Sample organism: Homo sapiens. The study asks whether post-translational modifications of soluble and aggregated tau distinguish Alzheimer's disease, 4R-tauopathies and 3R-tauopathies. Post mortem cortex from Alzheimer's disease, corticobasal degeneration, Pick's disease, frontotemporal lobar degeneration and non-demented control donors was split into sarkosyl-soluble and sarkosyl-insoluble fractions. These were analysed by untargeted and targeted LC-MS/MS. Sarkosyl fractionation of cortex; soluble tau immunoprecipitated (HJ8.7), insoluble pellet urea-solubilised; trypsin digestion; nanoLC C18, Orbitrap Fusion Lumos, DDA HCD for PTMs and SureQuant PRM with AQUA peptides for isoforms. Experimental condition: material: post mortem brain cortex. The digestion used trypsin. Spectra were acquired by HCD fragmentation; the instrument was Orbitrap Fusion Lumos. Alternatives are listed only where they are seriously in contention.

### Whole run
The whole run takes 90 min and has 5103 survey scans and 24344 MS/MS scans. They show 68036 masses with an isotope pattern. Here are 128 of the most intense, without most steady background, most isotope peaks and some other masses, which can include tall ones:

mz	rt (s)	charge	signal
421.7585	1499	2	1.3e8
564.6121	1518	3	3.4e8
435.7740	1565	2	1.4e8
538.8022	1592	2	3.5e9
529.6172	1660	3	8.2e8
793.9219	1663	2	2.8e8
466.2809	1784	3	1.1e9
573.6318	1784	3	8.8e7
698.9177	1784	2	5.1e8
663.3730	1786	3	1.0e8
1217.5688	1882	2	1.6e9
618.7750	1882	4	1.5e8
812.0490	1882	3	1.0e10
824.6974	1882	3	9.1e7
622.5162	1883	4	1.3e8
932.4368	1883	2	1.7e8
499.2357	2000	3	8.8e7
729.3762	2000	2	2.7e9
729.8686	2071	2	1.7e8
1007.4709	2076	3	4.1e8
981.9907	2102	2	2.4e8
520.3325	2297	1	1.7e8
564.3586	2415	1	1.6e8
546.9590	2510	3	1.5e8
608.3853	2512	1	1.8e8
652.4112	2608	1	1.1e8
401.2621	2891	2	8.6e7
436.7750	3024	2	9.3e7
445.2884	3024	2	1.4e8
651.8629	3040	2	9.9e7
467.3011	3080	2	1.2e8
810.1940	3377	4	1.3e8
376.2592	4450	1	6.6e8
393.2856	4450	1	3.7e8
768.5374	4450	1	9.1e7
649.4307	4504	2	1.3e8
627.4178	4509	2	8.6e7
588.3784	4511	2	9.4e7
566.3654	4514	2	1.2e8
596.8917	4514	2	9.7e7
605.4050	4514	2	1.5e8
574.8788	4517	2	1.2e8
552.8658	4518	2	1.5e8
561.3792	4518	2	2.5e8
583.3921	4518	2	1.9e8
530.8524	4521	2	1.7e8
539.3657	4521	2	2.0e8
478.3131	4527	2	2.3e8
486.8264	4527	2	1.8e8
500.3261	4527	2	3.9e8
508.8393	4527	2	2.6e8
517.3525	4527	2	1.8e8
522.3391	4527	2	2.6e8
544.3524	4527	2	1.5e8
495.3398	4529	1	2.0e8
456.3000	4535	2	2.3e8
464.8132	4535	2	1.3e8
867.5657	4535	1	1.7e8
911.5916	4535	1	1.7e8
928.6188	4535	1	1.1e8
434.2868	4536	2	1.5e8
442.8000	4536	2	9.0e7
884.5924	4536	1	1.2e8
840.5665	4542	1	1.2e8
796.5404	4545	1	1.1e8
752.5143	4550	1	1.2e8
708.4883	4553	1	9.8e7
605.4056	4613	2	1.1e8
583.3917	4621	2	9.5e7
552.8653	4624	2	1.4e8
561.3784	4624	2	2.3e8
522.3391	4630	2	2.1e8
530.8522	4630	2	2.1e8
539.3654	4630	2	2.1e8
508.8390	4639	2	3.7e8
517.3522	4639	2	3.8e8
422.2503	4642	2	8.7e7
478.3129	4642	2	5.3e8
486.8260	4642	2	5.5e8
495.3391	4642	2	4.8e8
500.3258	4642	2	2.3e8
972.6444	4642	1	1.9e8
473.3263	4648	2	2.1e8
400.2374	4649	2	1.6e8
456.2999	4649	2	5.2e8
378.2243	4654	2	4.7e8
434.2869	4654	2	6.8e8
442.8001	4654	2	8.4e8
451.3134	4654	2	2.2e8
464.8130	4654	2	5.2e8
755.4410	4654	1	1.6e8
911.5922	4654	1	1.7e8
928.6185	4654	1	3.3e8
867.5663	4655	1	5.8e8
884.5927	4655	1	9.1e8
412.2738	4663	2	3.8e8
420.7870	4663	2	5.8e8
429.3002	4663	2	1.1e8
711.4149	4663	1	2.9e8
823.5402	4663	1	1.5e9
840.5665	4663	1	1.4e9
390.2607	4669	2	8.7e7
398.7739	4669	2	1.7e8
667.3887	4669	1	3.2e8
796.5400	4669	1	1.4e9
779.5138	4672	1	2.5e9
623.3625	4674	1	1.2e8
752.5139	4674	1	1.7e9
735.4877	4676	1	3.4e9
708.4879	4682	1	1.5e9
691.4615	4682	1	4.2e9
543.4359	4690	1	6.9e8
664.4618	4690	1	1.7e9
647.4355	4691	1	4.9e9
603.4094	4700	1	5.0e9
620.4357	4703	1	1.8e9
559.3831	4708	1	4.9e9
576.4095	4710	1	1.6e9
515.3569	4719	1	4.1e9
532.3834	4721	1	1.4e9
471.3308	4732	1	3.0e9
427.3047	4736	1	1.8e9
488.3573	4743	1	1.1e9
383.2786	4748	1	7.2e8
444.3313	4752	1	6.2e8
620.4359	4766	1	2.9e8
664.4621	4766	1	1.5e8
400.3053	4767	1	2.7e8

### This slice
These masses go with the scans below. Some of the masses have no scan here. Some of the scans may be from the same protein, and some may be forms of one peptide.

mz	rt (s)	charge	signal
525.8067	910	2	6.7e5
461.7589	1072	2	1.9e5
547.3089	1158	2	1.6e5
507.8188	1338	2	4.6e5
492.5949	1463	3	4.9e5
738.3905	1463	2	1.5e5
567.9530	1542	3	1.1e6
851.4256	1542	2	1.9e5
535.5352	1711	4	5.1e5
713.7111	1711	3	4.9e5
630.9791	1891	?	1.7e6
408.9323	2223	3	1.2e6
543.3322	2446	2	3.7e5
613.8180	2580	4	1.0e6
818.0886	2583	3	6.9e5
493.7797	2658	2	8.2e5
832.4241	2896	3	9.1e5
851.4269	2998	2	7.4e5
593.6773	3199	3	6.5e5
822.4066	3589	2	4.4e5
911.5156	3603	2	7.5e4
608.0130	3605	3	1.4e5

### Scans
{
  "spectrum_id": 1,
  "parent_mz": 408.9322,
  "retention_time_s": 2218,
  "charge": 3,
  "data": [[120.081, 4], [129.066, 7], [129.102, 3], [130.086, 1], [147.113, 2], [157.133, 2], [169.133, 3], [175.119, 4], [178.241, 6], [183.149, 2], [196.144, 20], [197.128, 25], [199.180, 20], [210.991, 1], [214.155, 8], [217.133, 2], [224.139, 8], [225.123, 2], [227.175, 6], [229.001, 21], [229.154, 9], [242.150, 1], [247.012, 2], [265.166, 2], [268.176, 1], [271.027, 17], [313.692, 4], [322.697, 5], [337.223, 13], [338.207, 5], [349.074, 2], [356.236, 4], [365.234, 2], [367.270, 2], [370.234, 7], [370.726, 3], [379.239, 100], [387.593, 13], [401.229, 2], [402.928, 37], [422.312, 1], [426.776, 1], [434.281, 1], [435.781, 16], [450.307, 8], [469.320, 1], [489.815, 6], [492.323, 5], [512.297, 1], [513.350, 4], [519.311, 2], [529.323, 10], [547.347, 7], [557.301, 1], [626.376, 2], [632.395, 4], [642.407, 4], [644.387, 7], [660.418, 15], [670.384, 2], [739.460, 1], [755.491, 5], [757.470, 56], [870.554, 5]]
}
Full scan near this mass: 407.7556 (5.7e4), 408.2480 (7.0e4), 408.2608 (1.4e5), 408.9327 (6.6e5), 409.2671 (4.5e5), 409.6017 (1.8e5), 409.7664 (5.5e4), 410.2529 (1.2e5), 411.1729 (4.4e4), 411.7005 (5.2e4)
Peak labels: 379.239 = y6^2+, 757.470 = y6, 402.928 = precursor-18^3+, 199.180 = int(IL-28), 435.781 = y7^2+, 660.418 = y5, 337.223 = b3-18, 529.323 = int(PFRK), 229.154 = y2, 450.307 = b4-18, 224.139 = b2-18, 214.155 = a2, 547.347 = b9^2+, 227.175 = int(IL), 489.815 = b8-18^2+, 870.554 = y7, 492.323 = y8^2+, 338.207 = b3-17, 513.350 = y4, 120.081 = imm. F, 370.726 = y6-17^2+, 401.229 = int(PFR), 626.376 = int(PFRKP), 225.123 = b2-17, 242.150 = b2
Leading candidate: QILLPFRKPL (very strong, 99%)
From: 2-oxoglutarate dehydrogenase-like, mitochondrial (OGDHL, Q9ULD0) (or a close relative)

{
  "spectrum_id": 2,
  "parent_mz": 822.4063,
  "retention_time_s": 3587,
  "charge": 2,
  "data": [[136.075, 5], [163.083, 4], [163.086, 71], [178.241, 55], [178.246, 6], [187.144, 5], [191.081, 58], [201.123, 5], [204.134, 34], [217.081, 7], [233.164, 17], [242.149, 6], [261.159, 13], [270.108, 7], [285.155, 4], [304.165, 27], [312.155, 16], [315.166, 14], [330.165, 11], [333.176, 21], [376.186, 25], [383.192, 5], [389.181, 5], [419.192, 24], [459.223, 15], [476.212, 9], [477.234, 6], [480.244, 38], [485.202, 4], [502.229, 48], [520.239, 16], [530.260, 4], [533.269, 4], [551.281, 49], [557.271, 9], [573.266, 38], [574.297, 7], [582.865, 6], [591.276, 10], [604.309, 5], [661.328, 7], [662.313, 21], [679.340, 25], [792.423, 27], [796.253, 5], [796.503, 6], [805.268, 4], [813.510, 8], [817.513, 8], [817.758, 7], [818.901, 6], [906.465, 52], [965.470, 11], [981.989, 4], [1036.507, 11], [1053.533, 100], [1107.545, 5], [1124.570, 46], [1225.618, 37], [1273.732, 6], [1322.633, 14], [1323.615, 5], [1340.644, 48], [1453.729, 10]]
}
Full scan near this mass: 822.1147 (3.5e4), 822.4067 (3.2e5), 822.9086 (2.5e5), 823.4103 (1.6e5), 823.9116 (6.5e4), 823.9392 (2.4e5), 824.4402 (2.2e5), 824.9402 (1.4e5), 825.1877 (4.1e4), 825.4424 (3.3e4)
Peak labels: 1053.533 = y9, 163.086 = a1, 191.081 = b1, 906.465 = y8, 551.281 = y5, 502.229 = b4-18, 1340.644 = y12, 1124.570 = y10, 573.266 = b5-18, 480.244 = y4, 1225.618 = y11, 204.134 = y2, 792.423 = y7, 304.165 = b2, 679.340 = y6, 419.192 = b3, 333.176 = y3, 662.313 = y6-17, 312.155 = int(LDT-18), 520.239 = b4, 1322.633 = y12-18, 315.166 = y3-18, 965.470 = b8, 1036.507 = y9-17, 330.165 = int(LDT), 591.276 = b5, 1453.729 = y13, 476.212 = int(QAFE), 661.328 = y6-18, 217.081 = int(DT), 242.149 = int(LQ), 1107.545 = y10-17, 604.309 = y11-18^2+, 1323.615 = y12-17, 533.269 = y5-18
Leading candidate: (+43.01)-FLDTAFNLQAFEGK (strong, 90%)
From: 2-oxoglutarate dehydrogenase-like, mitochondrial (OGDHL, Q9ULD0)

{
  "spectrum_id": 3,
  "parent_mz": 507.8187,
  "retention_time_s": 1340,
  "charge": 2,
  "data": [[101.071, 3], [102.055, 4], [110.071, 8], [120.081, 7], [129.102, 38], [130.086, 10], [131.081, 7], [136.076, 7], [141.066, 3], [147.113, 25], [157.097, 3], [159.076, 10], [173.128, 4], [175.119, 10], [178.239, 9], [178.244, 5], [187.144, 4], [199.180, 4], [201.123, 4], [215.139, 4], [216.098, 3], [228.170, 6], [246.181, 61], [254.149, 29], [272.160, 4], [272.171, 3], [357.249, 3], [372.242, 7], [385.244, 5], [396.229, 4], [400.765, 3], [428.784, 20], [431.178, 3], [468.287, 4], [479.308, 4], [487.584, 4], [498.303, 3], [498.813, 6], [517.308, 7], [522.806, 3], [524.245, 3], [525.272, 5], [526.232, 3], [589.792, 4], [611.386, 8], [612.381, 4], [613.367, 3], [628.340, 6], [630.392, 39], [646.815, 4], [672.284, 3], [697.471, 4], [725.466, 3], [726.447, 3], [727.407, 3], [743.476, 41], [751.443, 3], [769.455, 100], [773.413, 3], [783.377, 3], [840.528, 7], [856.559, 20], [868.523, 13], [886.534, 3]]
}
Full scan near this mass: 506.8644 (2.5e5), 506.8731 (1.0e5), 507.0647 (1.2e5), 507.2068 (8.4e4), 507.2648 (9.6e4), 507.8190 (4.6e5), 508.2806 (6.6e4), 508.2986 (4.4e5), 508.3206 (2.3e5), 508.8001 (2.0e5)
Peak labels: 769.455 = b7, 246.181 = y2, 743.476 = y6, 630.392 = y5, 129.102 = y1-18, 254.149 = b3-18, 147.113 = y1, 856.559 = y7, 428.784 = y7^2+, 868.523 = b8, 130.086 = y1-17, 159.076 = b2, 840.528 = a8, 372.242 = y6^2+, 517.308 = y4, 131.081 = a2, 498.813 = precursor-18^2+, 228.170 = y2-18, 385.244 = b4, 272.160 = b3, 612.381 = y5-18, 479.308 = y8^2+, 187.144 = int(TL-28), 215.139 = int(TL), 725.466 = y6-18, 726.447 = y6-17, 141.066 = b2-18, 357.249 = a4, 613.367 = y5-17, 751.443 = b7-18, 498.303 = int(IIRD)
Leading candidate: GTLIIRDVK (very strong, 99%)
From: Basement membrane-specific heparan sulfate proteoglycan core protein (HSPG2, P98160)

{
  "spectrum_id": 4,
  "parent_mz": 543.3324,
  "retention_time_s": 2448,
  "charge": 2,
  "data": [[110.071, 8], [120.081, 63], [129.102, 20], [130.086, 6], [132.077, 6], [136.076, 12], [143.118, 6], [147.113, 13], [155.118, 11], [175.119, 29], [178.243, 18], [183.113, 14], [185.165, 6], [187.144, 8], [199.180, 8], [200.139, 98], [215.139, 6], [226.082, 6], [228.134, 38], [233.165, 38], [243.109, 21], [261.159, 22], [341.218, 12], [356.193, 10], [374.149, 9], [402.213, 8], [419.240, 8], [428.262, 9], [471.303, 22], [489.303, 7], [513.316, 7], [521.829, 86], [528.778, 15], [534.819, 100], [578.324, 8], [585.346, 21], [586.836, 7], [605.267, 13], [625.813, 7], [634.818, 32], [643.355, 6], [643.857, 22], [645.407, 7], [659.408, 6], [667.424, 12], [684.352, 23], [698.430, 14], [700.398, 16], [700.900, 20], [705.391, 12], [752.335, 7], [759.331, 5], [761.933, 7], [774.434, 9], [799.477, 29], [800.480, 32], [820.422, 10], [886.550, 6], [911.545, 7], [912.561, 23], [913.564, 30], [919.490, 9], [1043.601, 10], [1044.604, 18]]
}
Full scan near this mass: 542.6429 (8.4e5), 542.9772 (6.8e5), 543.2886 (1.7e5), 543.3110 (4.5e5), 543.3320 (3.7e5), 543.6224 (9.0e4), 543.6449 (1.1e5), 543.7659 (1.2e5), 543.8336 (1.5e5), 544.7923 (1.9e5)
Peak labels: 534.819 = precursor-17^2+, 120.081 = imm. F, 175.119 = y1, 667.424 = b5, 419.240 = y3, 402.213 = y3-17, 911.545 = b7, 645.407 = y5, 886.550 = y7
Leading candidate: (+43.01)-RQILLPFR (very weak, 25%)
From: 2-oxoglutarate dehydrogenase-like, mitochondrial (OGDHL, Q9ULD0) (or a close relative), if the peptide is right

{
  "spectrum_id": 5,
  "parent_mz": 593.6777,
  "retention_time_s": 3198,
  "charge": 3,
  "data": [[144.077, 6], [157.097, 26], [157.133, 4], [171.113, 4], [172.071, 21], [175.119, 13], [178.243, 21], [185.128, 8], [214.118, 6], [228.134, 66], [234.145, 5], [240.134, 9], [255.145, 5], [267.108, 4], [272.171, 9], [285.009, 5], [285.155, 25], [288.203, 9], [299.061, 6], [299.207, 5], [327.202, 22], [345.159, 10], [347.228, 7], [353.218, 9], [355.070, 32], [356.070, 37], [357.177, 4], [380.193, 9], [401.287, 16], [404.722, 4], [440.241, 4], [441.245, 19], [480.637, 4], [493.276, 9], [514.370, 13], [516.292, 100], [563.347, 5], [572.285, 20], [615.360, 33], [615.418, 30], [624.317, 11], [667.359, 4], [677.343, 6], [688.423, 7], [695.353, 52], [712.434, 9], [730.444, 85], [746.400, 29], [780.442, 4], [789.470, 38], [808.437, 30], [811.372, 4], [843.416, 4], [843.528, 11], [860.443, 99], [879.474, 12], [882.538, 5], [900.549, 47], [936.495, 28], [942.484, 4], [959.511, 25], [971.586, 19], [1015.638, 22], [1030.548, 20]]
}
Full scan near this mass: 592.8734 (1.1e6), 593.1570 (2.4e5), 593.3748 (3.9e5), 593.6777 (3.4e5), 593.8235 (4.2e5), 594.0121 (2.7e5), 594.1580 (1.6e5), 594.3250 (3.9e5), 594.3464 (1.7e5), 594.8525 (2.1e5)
Peak labels: 516.292 = b10-18^2+, 730.444 = y6, 695.353 = b6, 900.549 = y8, 615.418 = y5, 808.437 = b7, 936.495 = b9, 971.586 = y9, 401.287 = y3, 175.119 = y1, 514.370 = y4, 879.474 = b8, 843.528 = y7, 624.317 = b5, 712.434 = y6-18, 288.203 = y2, 380.193 = b3, 493.276 = b4, 185.128 = int(AL), 677.343 = b6-18, 882.538 = y8-18, 299.207 = y5-18^2+, 780.442 = a7, 171.113 = int(GI), 357.177 = int(AGID), 404.722 = b7^2+, 667.359 = a6, 267.108 = b2, 440.241 = b8^2+, 157.133 = int(AL-28)
Leading candidate: EHLLMALAGIDTLLIR (very strong, 98%)
From: Basement membrane-specific heparan sulfate proteoglycan core protein (HSPG2, P98160)

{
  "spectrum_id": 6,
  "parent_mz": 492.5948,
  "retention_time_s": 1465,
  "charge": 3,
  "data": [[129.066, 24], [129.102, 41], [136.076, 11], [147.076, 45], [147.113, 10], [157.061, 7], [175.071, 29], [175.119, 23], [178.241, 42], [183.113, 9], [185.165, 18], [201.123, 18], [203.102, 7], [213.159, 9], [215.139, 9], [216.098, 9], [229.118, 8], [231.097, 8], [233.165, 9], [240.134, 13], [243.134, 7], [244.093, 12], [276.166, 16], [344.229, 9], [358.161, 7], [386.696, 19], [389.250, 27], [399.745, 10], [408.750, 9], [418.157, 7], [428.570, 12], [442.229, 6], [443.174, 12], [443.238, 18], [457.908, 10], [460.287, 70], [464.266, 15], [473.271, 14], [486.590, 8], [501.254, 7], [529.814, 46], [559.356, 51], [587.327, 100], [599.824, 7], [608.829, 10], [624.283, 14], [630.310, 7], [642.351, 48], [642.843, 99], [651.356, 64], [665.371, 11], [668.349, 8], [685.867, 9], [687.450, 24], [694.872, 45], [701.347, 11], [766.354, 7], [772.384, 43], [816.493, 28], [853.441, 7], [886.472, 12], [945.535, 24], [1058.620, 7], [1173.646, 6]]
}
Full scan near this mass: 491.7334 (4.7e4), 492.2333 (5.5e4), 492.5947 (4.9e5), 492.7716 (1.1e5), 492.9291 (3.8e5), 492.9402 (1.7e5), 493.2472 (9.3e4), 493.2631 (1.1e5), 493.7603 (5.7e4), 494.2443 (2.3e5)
Peak labels: 587.327 = y10^2+, 642.843 = y11-17^2+, 460.287 = y4, 651.356 = y11^2+, 559.356 = y5, 642.351 = y11-18^2+, 529.814 = y9^2+, 147.076 = a2, 694.872 = y12^2+, 175.071 = b2, 816.493 = y7, 389.250 = y3, 945.535 = y8, 687.450 = y6, 175.119 = y1, 201.123 = int(DL-28), 276.166 = y2, 464.266 = y8-18^2+, 473.271 = y8^2+, 244.093 = int(QD), 399.745 = y7-18^2+, 216.098 = int(SQ), 215.139 = int(IT), 685.867 = y12-18^2+, 408.750 = y7^2+, 344.229 = y6^2+, 486.590 = precursor-18^3+, 229.118 = int(DL), 243.134 = int(LE), 418.157 = b4, 1058.620 = y9, 157.061 = b2-18, 358.161 = int(DLE), 1173.646 = y10
Leading candidate: SSQDLEEKVAITR (very strong, 99%)
From: 2-oxoglutarate dehydrogenase-like, mitochondrial (OGDHL, Q9ULD0)

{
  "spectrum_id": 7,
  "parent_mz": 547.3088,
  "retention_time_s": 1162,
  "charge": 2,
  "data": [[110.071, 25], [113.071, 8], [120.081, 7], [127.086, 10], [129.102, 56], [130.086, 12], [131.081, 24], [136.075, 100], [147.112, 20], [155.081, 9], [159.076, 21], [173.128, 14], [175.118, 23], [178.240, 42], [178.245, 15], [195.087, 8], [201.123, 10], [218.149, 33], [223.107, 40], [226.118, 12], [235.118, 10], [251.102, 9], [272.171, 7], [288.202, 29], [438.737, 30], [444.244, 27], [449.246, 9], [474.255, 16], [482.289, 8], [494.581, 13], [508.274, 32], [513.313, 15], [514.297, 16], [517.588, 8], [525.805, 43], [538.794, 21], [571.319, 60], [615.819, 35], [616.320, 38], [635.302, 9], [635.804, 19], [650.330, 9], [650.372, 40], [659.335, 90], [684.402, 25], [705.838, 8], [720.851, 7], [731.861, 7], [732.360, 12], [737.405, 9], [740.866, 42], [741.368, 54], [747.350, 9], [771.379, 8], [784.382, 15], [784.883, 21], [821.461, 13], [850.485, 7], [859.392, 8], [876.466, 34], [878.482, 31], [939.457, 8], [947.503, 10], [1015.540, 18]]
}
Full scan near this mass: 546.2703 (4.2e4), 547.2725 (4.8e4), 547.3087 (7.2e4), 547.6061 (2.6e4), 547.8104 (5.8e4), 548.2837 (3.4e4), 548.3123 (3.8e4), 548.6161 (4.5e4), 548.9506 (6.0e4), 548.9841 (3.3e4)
Peak labels: 129.102 = y1-18, 650.372 = b5, 876.466 = b7, 218.149 = y2, 438.737 = b7^2+, 444.244 = y4, 110.071 = imm. H, 538.794 = precursor-17^2+, 147.112 = y1, 474.255 = b8^2+, 513.313 = b4, 226.118 = b2-18, 130.086 = y1-17, 201.123 = y2-17, 947.503 = b8, 737.405 = y6, 482.289 = y8^2+, 850.485 = y7
Leading candidate: (+43.01)-SLLRHPEAK (strong, 90%)
From: 2-oxoglutarate dehydrogenase-like, mitochondrial (OGDHL, Q9ULD0)

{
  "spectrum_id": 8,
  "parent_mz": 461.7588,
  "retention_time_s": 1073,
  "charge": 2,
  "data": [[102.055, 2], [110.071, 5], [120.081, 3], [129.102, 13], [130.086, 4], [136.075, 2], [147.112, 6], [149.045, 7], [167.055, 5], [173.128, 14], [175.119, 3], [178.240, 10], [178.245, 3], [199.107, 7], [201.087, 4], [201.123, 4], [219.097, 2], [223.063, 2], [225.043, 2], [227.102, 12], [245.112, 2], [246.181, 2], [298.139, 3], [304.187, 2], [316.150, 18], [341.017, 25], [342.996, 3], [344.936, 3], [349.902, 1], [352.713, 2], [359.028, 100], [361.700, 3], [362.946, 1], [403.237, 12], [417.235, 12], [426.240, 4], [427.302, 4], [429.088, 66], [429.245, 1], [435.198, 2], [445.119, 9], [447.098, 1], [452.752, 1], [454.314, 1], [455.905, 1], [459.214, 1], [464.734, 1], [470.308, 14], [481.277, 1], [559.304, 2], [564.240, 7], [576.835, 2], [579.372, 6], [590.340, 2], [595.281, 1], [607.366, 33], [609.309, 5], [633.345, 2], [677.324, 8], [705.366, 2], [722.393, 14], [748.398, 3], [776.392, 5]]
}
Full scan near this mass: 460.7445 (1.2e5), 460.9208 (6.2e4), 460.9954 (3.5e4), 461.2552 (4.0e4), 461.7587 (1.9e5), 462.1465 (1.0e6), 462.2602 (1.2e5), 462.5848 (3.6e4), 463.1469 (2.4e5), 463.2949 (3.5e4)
Peak labels: 607.366 = b5, 316.150 = y3, 470.308 = b4, 722.393 = y6, 173.128 = a2, 417.235 = b7^2+, 579.372 = a5, 110.071 = imm. H, 609.309 = y5, 201.087 = y2-18, 201.123 = b2, 361.700 = y6^2+, 298.139 = y3-18, 304.187 = b5^2+, 435.198 = y4-18, 102.055 = imm. E, 705.366 = y6-17, 590.340 = b5-17, 219.097 = y2, 352.713 = b6^2+, 452.752 = precursor-18^2+
Leading candidate: SLLRHPEA (very strong, 99%)
From: 2-oxoglutarate dehydrogenase-like, mitochondrial (OGDHL, Q9ULD0) (or a close relative)

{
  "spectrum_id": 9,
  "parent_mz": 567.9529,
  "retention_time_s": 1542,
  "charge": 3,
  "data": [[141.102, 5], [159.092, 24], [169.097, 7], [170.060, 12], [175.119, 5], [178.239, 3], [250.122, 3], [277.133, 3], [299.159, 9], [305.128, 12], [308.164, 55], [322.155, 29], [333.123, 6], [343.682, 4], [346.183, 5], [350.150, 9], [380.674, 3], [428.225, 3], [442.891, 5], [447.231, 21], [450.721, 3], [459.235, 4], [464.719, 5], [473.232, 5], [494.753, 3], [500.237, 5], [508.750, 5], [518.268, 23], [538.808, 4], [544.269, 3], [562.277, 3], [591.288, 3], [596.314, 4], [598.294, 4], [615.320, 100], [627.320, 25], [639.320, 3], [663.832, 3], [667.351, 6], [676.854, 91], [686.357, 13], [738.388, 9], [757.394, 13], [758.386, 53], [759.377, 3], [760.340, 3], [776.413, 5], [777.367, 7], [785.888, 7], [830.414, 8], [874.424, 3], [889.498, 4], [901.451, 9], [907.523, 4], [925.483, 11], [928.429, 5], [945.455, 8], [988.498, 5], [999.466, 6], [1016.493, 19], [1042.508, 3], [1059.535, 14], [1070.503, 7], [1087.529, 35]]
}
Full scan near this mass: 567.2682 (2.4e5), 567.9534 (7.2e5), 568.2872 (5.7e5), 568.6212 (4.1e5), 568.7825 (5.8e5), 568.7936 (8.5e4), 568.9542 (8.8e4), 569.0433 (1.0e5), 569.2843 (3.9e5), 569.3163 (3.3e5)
Peak labels: 615.320 = y6, 676.854 = y14^2+, 308.164 = y6^2+, 758.386 = y15^2+, 1087.529 = b10, 322.155 = a2, 627.320 = y13^2+, 159.092 = imm. W, 518.268 = y5, 447.231 = y4, 1016.493 = b9, 1059.535 = a10, 757.394 = y8, 686.357 = y7, 925.483 = y10, 299.159 = y6-18^2+, 350.150 = b2, 945.455 = b8, 777.367 = b6, 1070.503 = b10-17, 169.097 = int(PA), 999.466 = b9-17, 141.102 = int(PA-28), 175.119 = y1, 500.237 = b9-17^2+, 346.183 = y3, 988.498 = a9, 473.232 = b8^2+, 508.750 = b9^2+, 928.429 = b8-17, 464.719 = b8-17^2+, 343.682 = y7^2+, 598.294 = y6-17, 874.424 = b7, 760.340 = b6-17, 428.225 = int(VGRD), 380.674 = b6-17^2+, 544.269 = b10^2+, 562.277 = precursor-17^3+
Leading candidate: WYVGRDPAAAPATGNR (very strong, 99%)
From: 2-oxoglutarate dehydrogenase-like, mitochondrial (OGDHL, Q9ULD0)

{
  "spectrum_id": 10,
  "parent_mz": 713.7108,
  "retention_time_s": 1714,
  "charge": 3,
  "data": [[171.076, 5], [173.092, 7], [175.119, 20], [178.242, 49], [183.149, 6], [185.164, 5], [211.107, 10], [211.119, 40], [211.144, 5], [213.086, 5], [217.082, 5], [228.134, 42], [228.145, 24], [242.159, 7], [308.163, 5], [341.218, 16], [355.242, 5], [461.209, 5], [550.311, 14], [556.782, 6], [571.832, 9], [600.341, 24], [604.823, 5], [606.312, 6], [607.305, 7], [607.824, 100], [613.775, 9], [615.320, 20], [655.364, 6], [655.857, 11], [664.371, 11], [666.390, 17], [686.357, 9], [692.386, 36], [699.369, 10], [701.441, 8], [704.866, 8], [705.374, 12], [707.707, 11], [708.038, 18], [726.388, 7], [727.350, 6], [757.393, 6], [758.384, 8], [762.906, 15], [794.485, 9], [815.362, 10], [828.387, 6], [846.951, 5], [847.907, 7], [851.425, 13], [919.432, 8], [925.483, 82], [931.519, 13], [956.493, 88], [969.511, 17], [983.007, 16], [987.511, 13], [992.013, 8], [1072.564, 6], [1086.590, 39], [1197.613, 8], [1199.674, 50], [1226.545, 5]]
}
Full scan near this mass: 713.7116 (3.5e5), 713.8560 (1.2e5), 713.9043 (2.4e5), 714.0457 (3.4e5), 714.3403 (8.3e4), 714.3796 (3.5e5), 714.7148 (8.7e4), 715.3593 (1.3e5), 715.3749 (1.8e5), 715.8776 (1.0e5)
Relative to scan 9, the neutral mass is about 437.27 Da heavier. The peaks in common include scan 9's y1, y6, y6^2+, y7, y8, y10 and y15^2+. Moved by the same mass, divided by the ion's charge: scan 9's b10^2+ to 762.906 (b14^2+ here).
Peak labels: 607.824 = b10^2+, 956.493 = y18^2+, 925.483 = y10, 211.119 = b2-17, 228.145 = b2, 175.119 = y1, 615.320 = y6, 708.038 = precursor-17^3+, 983.007 = b19^2+, 762.906 = b14^2+, 550.311 = b9^2+, 851.425 = y16^2+, 707.707 = precursor-18^3+, 686.357 = y7, 1197.613 = b10-17, 758.384 = y15^2+, 173.092 = int(AT), 183.149 = int(PI-28), 757.393 = y8, 308.163 = y6^2+, 846.951 = b16^2+, 213.086 = int(DP), 211.144 = int(PI)
Leading candidate: ARPIWYVGRDPAAAPATGNR (very strong, 99%)
From: 2-oxoglutarate dehydrogenase-like, mitochondrial (OGDHL, Q9ULD0)

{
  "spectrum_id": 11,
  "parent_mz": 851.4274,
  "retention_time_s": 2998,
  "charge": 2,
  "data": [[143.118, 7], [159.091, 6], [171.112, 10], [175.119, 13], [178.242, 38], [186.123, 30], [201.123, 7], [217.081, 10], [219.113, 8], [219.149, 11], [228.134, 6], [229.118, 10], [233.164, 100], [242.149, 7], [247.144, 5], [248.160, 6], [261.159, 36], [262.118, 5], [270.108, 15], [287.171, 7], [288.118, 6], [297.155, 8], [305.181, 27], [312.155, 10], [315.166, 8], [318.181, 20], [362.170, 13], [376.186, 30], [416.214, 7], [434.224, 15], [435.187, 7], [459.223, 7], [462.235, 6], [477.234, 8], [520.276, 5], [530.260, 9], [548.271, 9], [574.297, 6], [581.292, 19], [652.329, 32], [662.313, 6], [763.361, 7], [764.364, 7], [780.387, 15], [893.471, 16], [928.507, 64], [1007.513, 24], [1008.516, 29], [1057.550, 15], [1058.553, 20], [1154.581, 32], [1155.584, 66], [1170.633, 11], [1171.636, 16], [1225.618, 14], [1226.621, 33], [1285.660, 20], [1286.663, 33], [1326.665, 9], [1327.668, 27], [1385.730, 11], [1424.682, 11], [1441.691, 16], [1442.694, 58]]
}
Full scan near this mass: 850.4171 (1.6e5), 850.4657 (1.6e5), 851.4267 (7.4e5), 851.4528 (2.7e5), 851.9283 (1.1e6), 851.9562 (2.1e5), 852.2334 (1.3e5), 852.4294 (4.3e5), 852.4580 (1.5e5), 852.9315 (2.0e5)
Peak labels: 233.164 = a2, 261.159 = b2, 1154.581 = y10, 652.329 = y6, 376.186 = b3, 1008.516 = y9 M+1, 305.181 = y3, 1007.513 = y9, 581.292 = y5, 893.471 = y8, 1441.691 = y13, 270.108 = int(DTA-18), 434.224 = y4, 780.387 = y7, 1225.618 = y11, 530.260 = b5-18, 548.271 = b5, 1326.665 = y12, 477.234 = b4, 297.155 = int(EGK-18), 315.166 = int(EGK), 459.223 = b4-18, 416.214 = y4-18, 287.171 = y3-18, 435.187 = int(DTAF), 763.361 = y7-17, 248.160 = y2, 288.118 = int(DTA), 462.235 = int(FEGK), 520.276 = a5
Leading candidate: FLDTAFNLQAFEGKT (very strong, 99%)
From: 2-oxoglutarate dehydrogenase-like, mitochondrial (OGDHL, Q9ULD0)

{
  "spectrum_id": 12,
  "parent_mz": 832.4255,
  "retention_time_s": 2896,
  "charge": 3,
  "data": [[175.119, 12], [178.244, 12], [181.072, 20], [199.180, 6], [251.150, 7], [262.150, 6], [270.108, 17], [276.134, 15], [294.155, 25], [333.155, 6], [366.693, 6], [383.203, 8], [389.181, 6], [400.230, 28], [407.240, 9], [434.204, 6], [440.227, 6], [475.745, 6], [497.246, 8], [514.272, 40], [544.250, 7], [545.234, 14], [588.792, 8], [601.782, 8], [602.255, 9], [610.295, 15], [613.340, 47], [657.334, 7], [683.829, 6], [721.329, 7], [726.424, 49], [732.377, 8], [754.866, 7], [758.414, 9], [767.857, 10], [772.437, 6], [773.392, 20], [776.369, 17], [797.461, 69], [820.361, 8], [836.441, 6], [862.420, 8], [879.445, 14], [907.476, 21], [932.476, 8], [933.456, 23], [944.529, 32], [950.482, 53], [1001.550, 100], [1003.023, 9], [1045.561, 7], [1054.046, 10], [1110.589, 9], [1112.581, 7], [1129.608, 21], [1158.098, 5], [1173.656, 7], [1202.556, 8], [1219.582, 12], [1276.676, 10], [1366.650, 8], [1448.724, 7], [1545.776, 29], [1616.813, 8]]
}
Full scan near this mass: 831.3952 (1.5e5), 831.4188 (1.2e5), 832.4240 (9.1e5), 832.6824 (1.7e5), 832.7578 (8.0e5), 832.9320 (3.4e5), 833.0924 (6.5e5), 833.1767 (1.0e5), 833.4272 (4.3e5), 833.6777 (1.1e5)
Peak labels: 1001.550 = y9, 797.461 = y7, 950.482 = b8, 726.424 = y6, 613.340 = y5, 514.272 = y4, 944.529 = y8, 1545.776 = y14, 400.230 = y3, 294.155 = b2, 933.456 = b17-17^2+, 1129.608 = y10, 181.072 = b1, 773.392 = y14^2+, 270.108 = int(PGD), 776.369 = b14^2+, 610.295 = b11^2+, 276.134 = int(FQ), 545.234 = int(PGDFQ), 879.445 = b7, 1219.582 = b11, 175.119 = y1, 767.857 = b14-17^2+, 1276.676 = y11, 407.240 = b3, 602.255 = int(PGDFQG), 1366.650 = b12, 732.377 = b6, 932.476 = b8-18, 383.203 = y3-17, 497.246 = y4-17, 1616.813 = y15, 1448.724 = y13, 1112.581 = y10-17, 366.693 = b6^2+, 475.745 = b8^2+, 683.829 = b12^2+, 440.227 = b7^2+, 333.155 = int(FQG), 1158.098 = y21^2+
Leading candidate: (+43.01)-HLISTHFAPGDFQGFALVNPQR (strong, 85%)
From: Basement membrane-specific heparan sulfate proteoglycan core protein (HSPG2, P98160)

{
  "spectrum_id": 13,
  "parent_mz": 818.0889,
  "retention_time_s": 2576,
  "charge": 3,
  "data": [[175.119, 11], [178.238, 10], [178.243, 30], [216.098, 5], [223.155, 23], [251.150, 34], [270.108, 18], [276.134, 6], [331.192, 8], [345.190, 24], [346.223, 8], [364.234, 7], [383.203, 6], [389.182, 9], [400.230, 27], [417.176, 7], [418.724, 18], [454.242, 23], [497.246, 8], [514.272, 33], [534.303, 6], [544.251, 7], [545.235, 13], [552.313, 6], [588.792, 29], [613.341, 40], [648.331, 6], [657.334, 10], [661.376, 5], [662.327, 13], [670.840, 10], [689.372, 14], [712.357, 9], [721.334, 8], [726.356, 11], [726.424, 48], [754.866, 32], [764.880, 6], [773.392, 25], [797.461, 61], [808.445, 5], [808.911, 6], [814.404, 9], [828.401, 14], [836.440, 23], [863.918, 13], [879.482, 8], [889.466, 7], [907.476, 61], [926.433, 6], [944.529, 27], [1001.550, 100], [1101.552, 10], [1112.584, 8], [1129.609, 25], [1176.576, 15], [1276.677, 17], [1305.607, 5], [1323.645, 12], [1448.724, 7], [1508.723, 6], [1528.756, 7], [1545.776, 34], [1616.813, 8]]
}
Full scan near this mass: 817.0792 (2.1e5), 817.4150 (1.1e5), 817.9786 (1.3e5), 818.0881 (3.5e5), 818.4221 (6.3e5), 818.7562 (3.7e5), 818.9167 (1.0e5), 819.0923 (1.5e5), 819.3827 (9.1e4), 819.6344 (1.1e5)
Compared with scan 12, this peptide measures about 43.01 Da lighter. The peaks in common include scan 12's y8, y9, y10, y11, y13, y14, y14^2+ and y15. Shifted by that mass, divided by the ion's charge: scan 12's b2 to 251.150, b3 to 364.234, b6 to 689.372, b6^2+ to 345.190, b7 to 836.440.
Peak labels: 1001.550 = y9, 907.476 = b8, 797.461 = y7, 726.424 = y6, 613.341 = y5, 1545.776 = y14, 251.150 = b2, 514.272 = y4, 754.866 = b14^2+, 588.792 = b11^2+, 400.230 = y3, 944.529 = y8, 1129.609 = y10, 773.392 = y14^2+, 345.190 = b6^2+, 454.242 = b8^2+, 836.440 = b7, 223.155 = a2, 418.724 = b7^2+, 270.108 = int(PGD), 1276.677 = y11, 1176.576 = b11, 689.372 = b6, 828.401 = b15^2+, 863.918 = b16^2+, 545.235 = int(PGDFQ), 662.327 = b12^2+, 1323.645 = b12, 726.356 = b13^2+, 175.119 = y1, 1101.552 = y20^2+, 1616.813 = y15, 1112.584 = y10-17, 346.223 = b3-18, 497.246 = y4-17, 879.482 = a8, 417.176 = int(PGDF), 1448.724 = y13, 889.466 = b8-18, 364.234 = b3, 1528.756 = y14-17, 383.203 = y3-17, 1508.723 = b14, 552.313 = b5, 808.911 = y15^2+, 276.134 = int(FQ), 764.880 = y14-17^2+, 534.303 = b5-18, 808.445 = a7, 661.376 = a6
Leading candidate: HLISTHFAPGDFQGFALVNPQR (very strong, 99%)
From: Basement membrane-specific heparan sulfate proteoglycan core protein (HSPG2, P98160)

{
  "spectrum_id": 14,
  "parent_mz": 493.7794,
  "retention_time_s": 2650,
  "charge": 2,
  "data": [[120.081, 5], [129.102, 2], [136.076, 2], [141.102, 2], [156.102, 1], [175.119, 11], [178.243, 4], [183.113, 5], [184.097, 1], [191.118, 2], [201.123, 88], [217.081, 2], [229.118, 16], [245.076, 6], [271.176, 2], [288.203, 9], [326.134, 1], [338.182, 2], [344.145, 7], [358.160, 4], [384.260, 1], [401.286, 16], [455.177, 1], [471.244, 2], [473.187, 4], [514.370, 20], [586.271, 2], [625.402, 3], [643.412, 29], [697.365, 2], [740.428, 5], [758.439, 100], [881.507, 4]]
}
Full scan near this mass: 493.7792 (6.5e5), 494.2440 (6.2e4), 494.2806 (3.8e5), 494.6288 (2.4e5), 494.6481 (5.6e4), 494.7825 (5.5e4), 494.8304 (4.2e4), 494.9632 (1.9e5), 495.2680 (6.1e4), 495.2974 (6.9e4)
Peak labels: 758.439 = y6, 201.123 = a2, 643.412 = y5, 514.370 = y4, 401.286 = y3, 229.118 = b2, 175.119 = y1, 288.203 = y2, 344.145 = b3, 245.076 = int(DE), 740.428 = y6-18, 358.160 = int(LDE), 473.187 = b4, 625.402 = y5-18, 471.244 = int(LDEL), 586.271 = b5, 271.176 = y2-17, 217.081 = int(DE-28), 455.177 = b4-18, 384.260 = y3-17, 326.134 = b3-18
Leading candidate: DLDELLIR (very strong, 99%)
From: Basement membrane-specific heparan sulfate proteoglycan core protein (HSPG2, P98160)

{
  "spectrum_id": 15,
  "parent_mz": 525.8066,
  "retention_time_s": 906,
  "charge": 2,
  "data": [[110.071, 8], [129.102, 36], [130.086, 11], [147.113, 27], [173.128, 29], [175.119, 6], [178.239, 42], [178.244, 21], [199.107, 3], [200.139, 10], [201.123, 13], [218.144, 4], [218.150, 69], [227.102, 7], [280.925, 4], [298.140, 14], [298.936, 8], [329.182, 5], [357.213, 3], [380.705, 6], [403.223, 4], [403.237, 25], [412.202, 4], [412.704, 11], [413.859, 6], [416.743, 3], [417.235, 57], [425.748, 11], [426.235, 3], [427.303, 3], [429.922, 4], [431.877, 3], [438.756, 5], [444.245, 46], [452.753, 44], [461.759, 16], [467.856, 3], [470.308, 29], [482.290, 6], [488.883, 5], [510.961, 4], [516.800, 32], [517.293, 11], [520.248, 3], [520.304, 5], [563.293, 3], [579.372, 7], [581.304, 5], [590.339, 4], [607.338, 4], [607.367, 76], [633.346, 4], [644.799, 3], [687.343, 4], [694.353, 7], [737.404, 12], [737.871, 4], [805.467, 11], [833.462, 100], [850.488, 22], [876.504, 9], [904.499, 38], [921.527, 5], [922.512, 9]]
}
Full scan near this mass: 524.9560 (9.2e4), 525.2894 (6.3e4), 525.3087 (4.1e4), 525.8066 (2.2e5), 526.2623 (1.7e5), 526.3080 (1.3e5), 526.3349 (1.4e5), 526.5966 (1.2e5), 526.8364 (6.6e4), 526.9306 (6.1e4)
Relative to scan 7, this peptide measures about 43.00 Da lighter. Recurring here: scan 7's y1, y2, y4, y6, y7 and y8^2+. Shifted by that mass, divided by the ion's charge: scan 7's b4 to 470.308, b5 to 607.367, b7 to 833.462, b7^2+ to 417.235, b8 to 904.499.
Peak labels: 833.462 = b7, 607.367 = b5, 218.150 = y2, 417.235 = b7^2+, 444.245 = y4, 452.753 = b8^2+, 904.499 = b8, 129.102 = y1-18, 516.800 = precursor-18^2+, 470.308 = b4, 173.128 = a2, 147.113 = y1, 850.488 = y7, 298.140 = int(PEA), 201.123 = b2, 737.404 = y6, 517.293 = precursor-17^2+, 805.467 = a7, 425.748 = y7^2+, 130.086 = y1-17, 200.139 = y2-18, 876.504 = a8, 110.071 = imm. H, 227.102 = int(PE), 579.372 = a5, 482.290 = y8^2+, 581.304 = y5, 329.182 = y3-18, 590.339 = b5-17, 199.107 = int(PE-28), 426.235 = y4-18, 416.743 = y7-18^2+, 563.293 = y5-18
Leading candidate: SLLRHPEAK (very strong, 99%)
From: 2-oxoglutarate dehydrogenase-like, mitochondrial (OGDHL, Q9ULD0)

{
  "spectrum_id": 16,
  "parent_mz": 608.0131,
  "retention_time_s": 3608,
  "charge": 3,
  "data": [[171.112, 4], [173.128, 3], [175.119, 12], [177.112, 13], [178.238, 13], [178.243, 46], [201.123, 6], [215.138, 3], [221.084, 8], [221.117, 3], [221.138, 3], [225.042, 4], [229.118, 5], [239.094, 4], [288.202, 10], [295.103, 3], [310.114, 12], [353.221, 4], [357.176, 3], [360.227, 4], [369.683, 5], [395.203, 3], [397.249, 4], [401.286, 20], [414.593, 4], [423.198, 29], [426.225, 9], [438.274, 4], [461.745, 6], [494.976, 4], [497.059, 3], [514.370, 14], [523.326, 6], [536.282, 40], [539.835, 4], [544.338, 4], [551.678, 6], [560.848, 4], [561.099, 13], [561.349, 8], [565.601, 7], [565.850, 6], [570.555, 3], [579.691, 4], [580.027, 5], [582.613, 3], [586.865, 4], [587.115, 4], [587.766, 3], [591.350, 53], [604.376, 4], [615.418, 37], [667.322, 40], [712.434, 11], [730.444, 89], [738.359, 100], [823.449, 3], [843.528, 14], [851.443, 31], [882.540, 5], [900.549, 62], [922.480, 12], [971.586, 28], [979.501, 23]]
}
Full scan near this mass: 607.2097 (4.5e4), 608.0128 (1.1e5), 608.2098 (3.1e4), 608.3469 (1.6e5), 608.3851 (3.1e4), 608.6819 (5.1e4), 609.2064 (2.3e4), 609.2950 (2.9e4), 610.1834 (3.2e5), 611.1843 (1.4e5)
Compared with scan 5, this peptide measures about 43.01 Da heavier. Recurring here: that scan's y2, y3, y4, y5, y6, y7, y8 and y9. Shifted by that mass: that scan's b2 to 310.114, b3 to 423.198, b4 to 536.282, b5 to 667.322, b6 to 738.359.
Peak labels: 738.359 = b6, 730.444 = y6, 900.549 = y8, 667.322 = b5, 536.282 = b4, 615.418 = y5, 851.443 = b7, 423.198 = b3, 971.586 = y9, 979.501 = b9, 401.286 = y3, 843.528 = y7, 514.370 = y4, 310.114 = b2, 922.480 = b8, 175.119 = y1, 712.434 = y6-18, 288.202 = y2, 426.225 = b7^2+, 201.123 = int(ID-28), 461.745 = b8^2+, 229.118 = int(ID), 369.683 = b6^2+, 882.540 = y8-18, 171.112 = int(GI), 357.176 = int(AGID), 395.203 = a3, 823.449 = a7, 215.138 = int(TL)
Leading candidate: (+43.01)-EHLLMALAGIDTLLIR (strong, 85%)
From: Basement membrane-specific heparan sulfate proteoglycan core protein (HSPG2, P98160)

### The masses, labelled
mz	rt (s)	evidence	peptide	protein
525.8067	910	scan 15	SLLRHPEAK	OGDHL
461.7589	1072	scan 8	SLLRHPEA	OGDHL (or a close relative)
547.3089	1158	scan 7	(+43.01)-SLLRHPEAK	OGDHL
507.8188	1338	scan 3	GTLIIRDVK	HSPG2
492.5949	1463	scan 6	SSQDLEEKVAITR	OGDHL
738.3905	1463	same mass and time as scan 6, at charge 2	SSQDLEEKVAITR	OGDHL
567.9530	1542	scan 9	WYVGRDPAAAPATGNR	OGDHL
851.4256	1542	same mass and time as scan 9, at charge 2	WYVGRDPAAAPATGNR	OGDHL
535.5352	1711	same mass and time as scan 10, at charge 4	ARPIWYVGRDPAAAPATGNR	OGDHL
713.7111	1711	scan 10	ARPIWYVGRDPAAAPATGNR	OGDHL
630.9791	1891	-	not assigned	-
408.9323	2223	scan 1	QILLPFRKPL	OGDHL (or a close relative)
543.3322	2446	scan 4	(+43.01)-RQILLPFR (only a guess)	OGDHL (or a close relative), if the peptide is right
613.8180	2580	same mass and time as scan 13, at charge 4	HLISTHFAPGDFQGFALVNPQR	HSPG2
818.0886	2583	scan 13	HLISTHFAPGDFQGFALVNPQR	HSPG2
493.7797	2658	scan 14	DLDELLIR	HSPG2
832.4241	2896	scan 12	(+43.01)-HLISTHFAPGDFQGFALVNPQR	HSPG2
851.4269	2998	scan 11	FLDTAFNLQAFEGKT	OGDHL
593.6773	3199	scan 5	EHLLMALAGIDTLLIR	HSPG2
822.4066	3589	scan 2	(+43.01)-FLDTAFNLQAFEGK	OGDHL
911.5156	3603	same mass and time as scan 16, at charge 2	(+43.01)-EHLLMALAGIDTLLIR	HSPG2
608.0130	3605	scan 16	(+43.01)-EHLLMALAGIDTLLIR	HSPG2

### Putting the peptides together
- Scans 1, 2, 6, 7, 8, 9, 10, 11 and 15: 8 peptides of 2-oxoglutarate dehydrogenase-like, mitochondrial (OGDHL, Q9ULD0). These scans cover residues 831-840, 847-855, 903-915, 966-985 and 995-1009 of its 1010 residues. 2 of the peptides could also come from a close relative. Scan 4 may belong here too.
- Scans 3, 5, 12, 13, 14 and 16: 4 peptides of Basement membrane-specific heparan sulfate proteoglycan core protein (HSPG2, P98160). These scans cover residues 462-470, 1075-1090, 1342-1363 and 1487-1494 of its 4391 residues.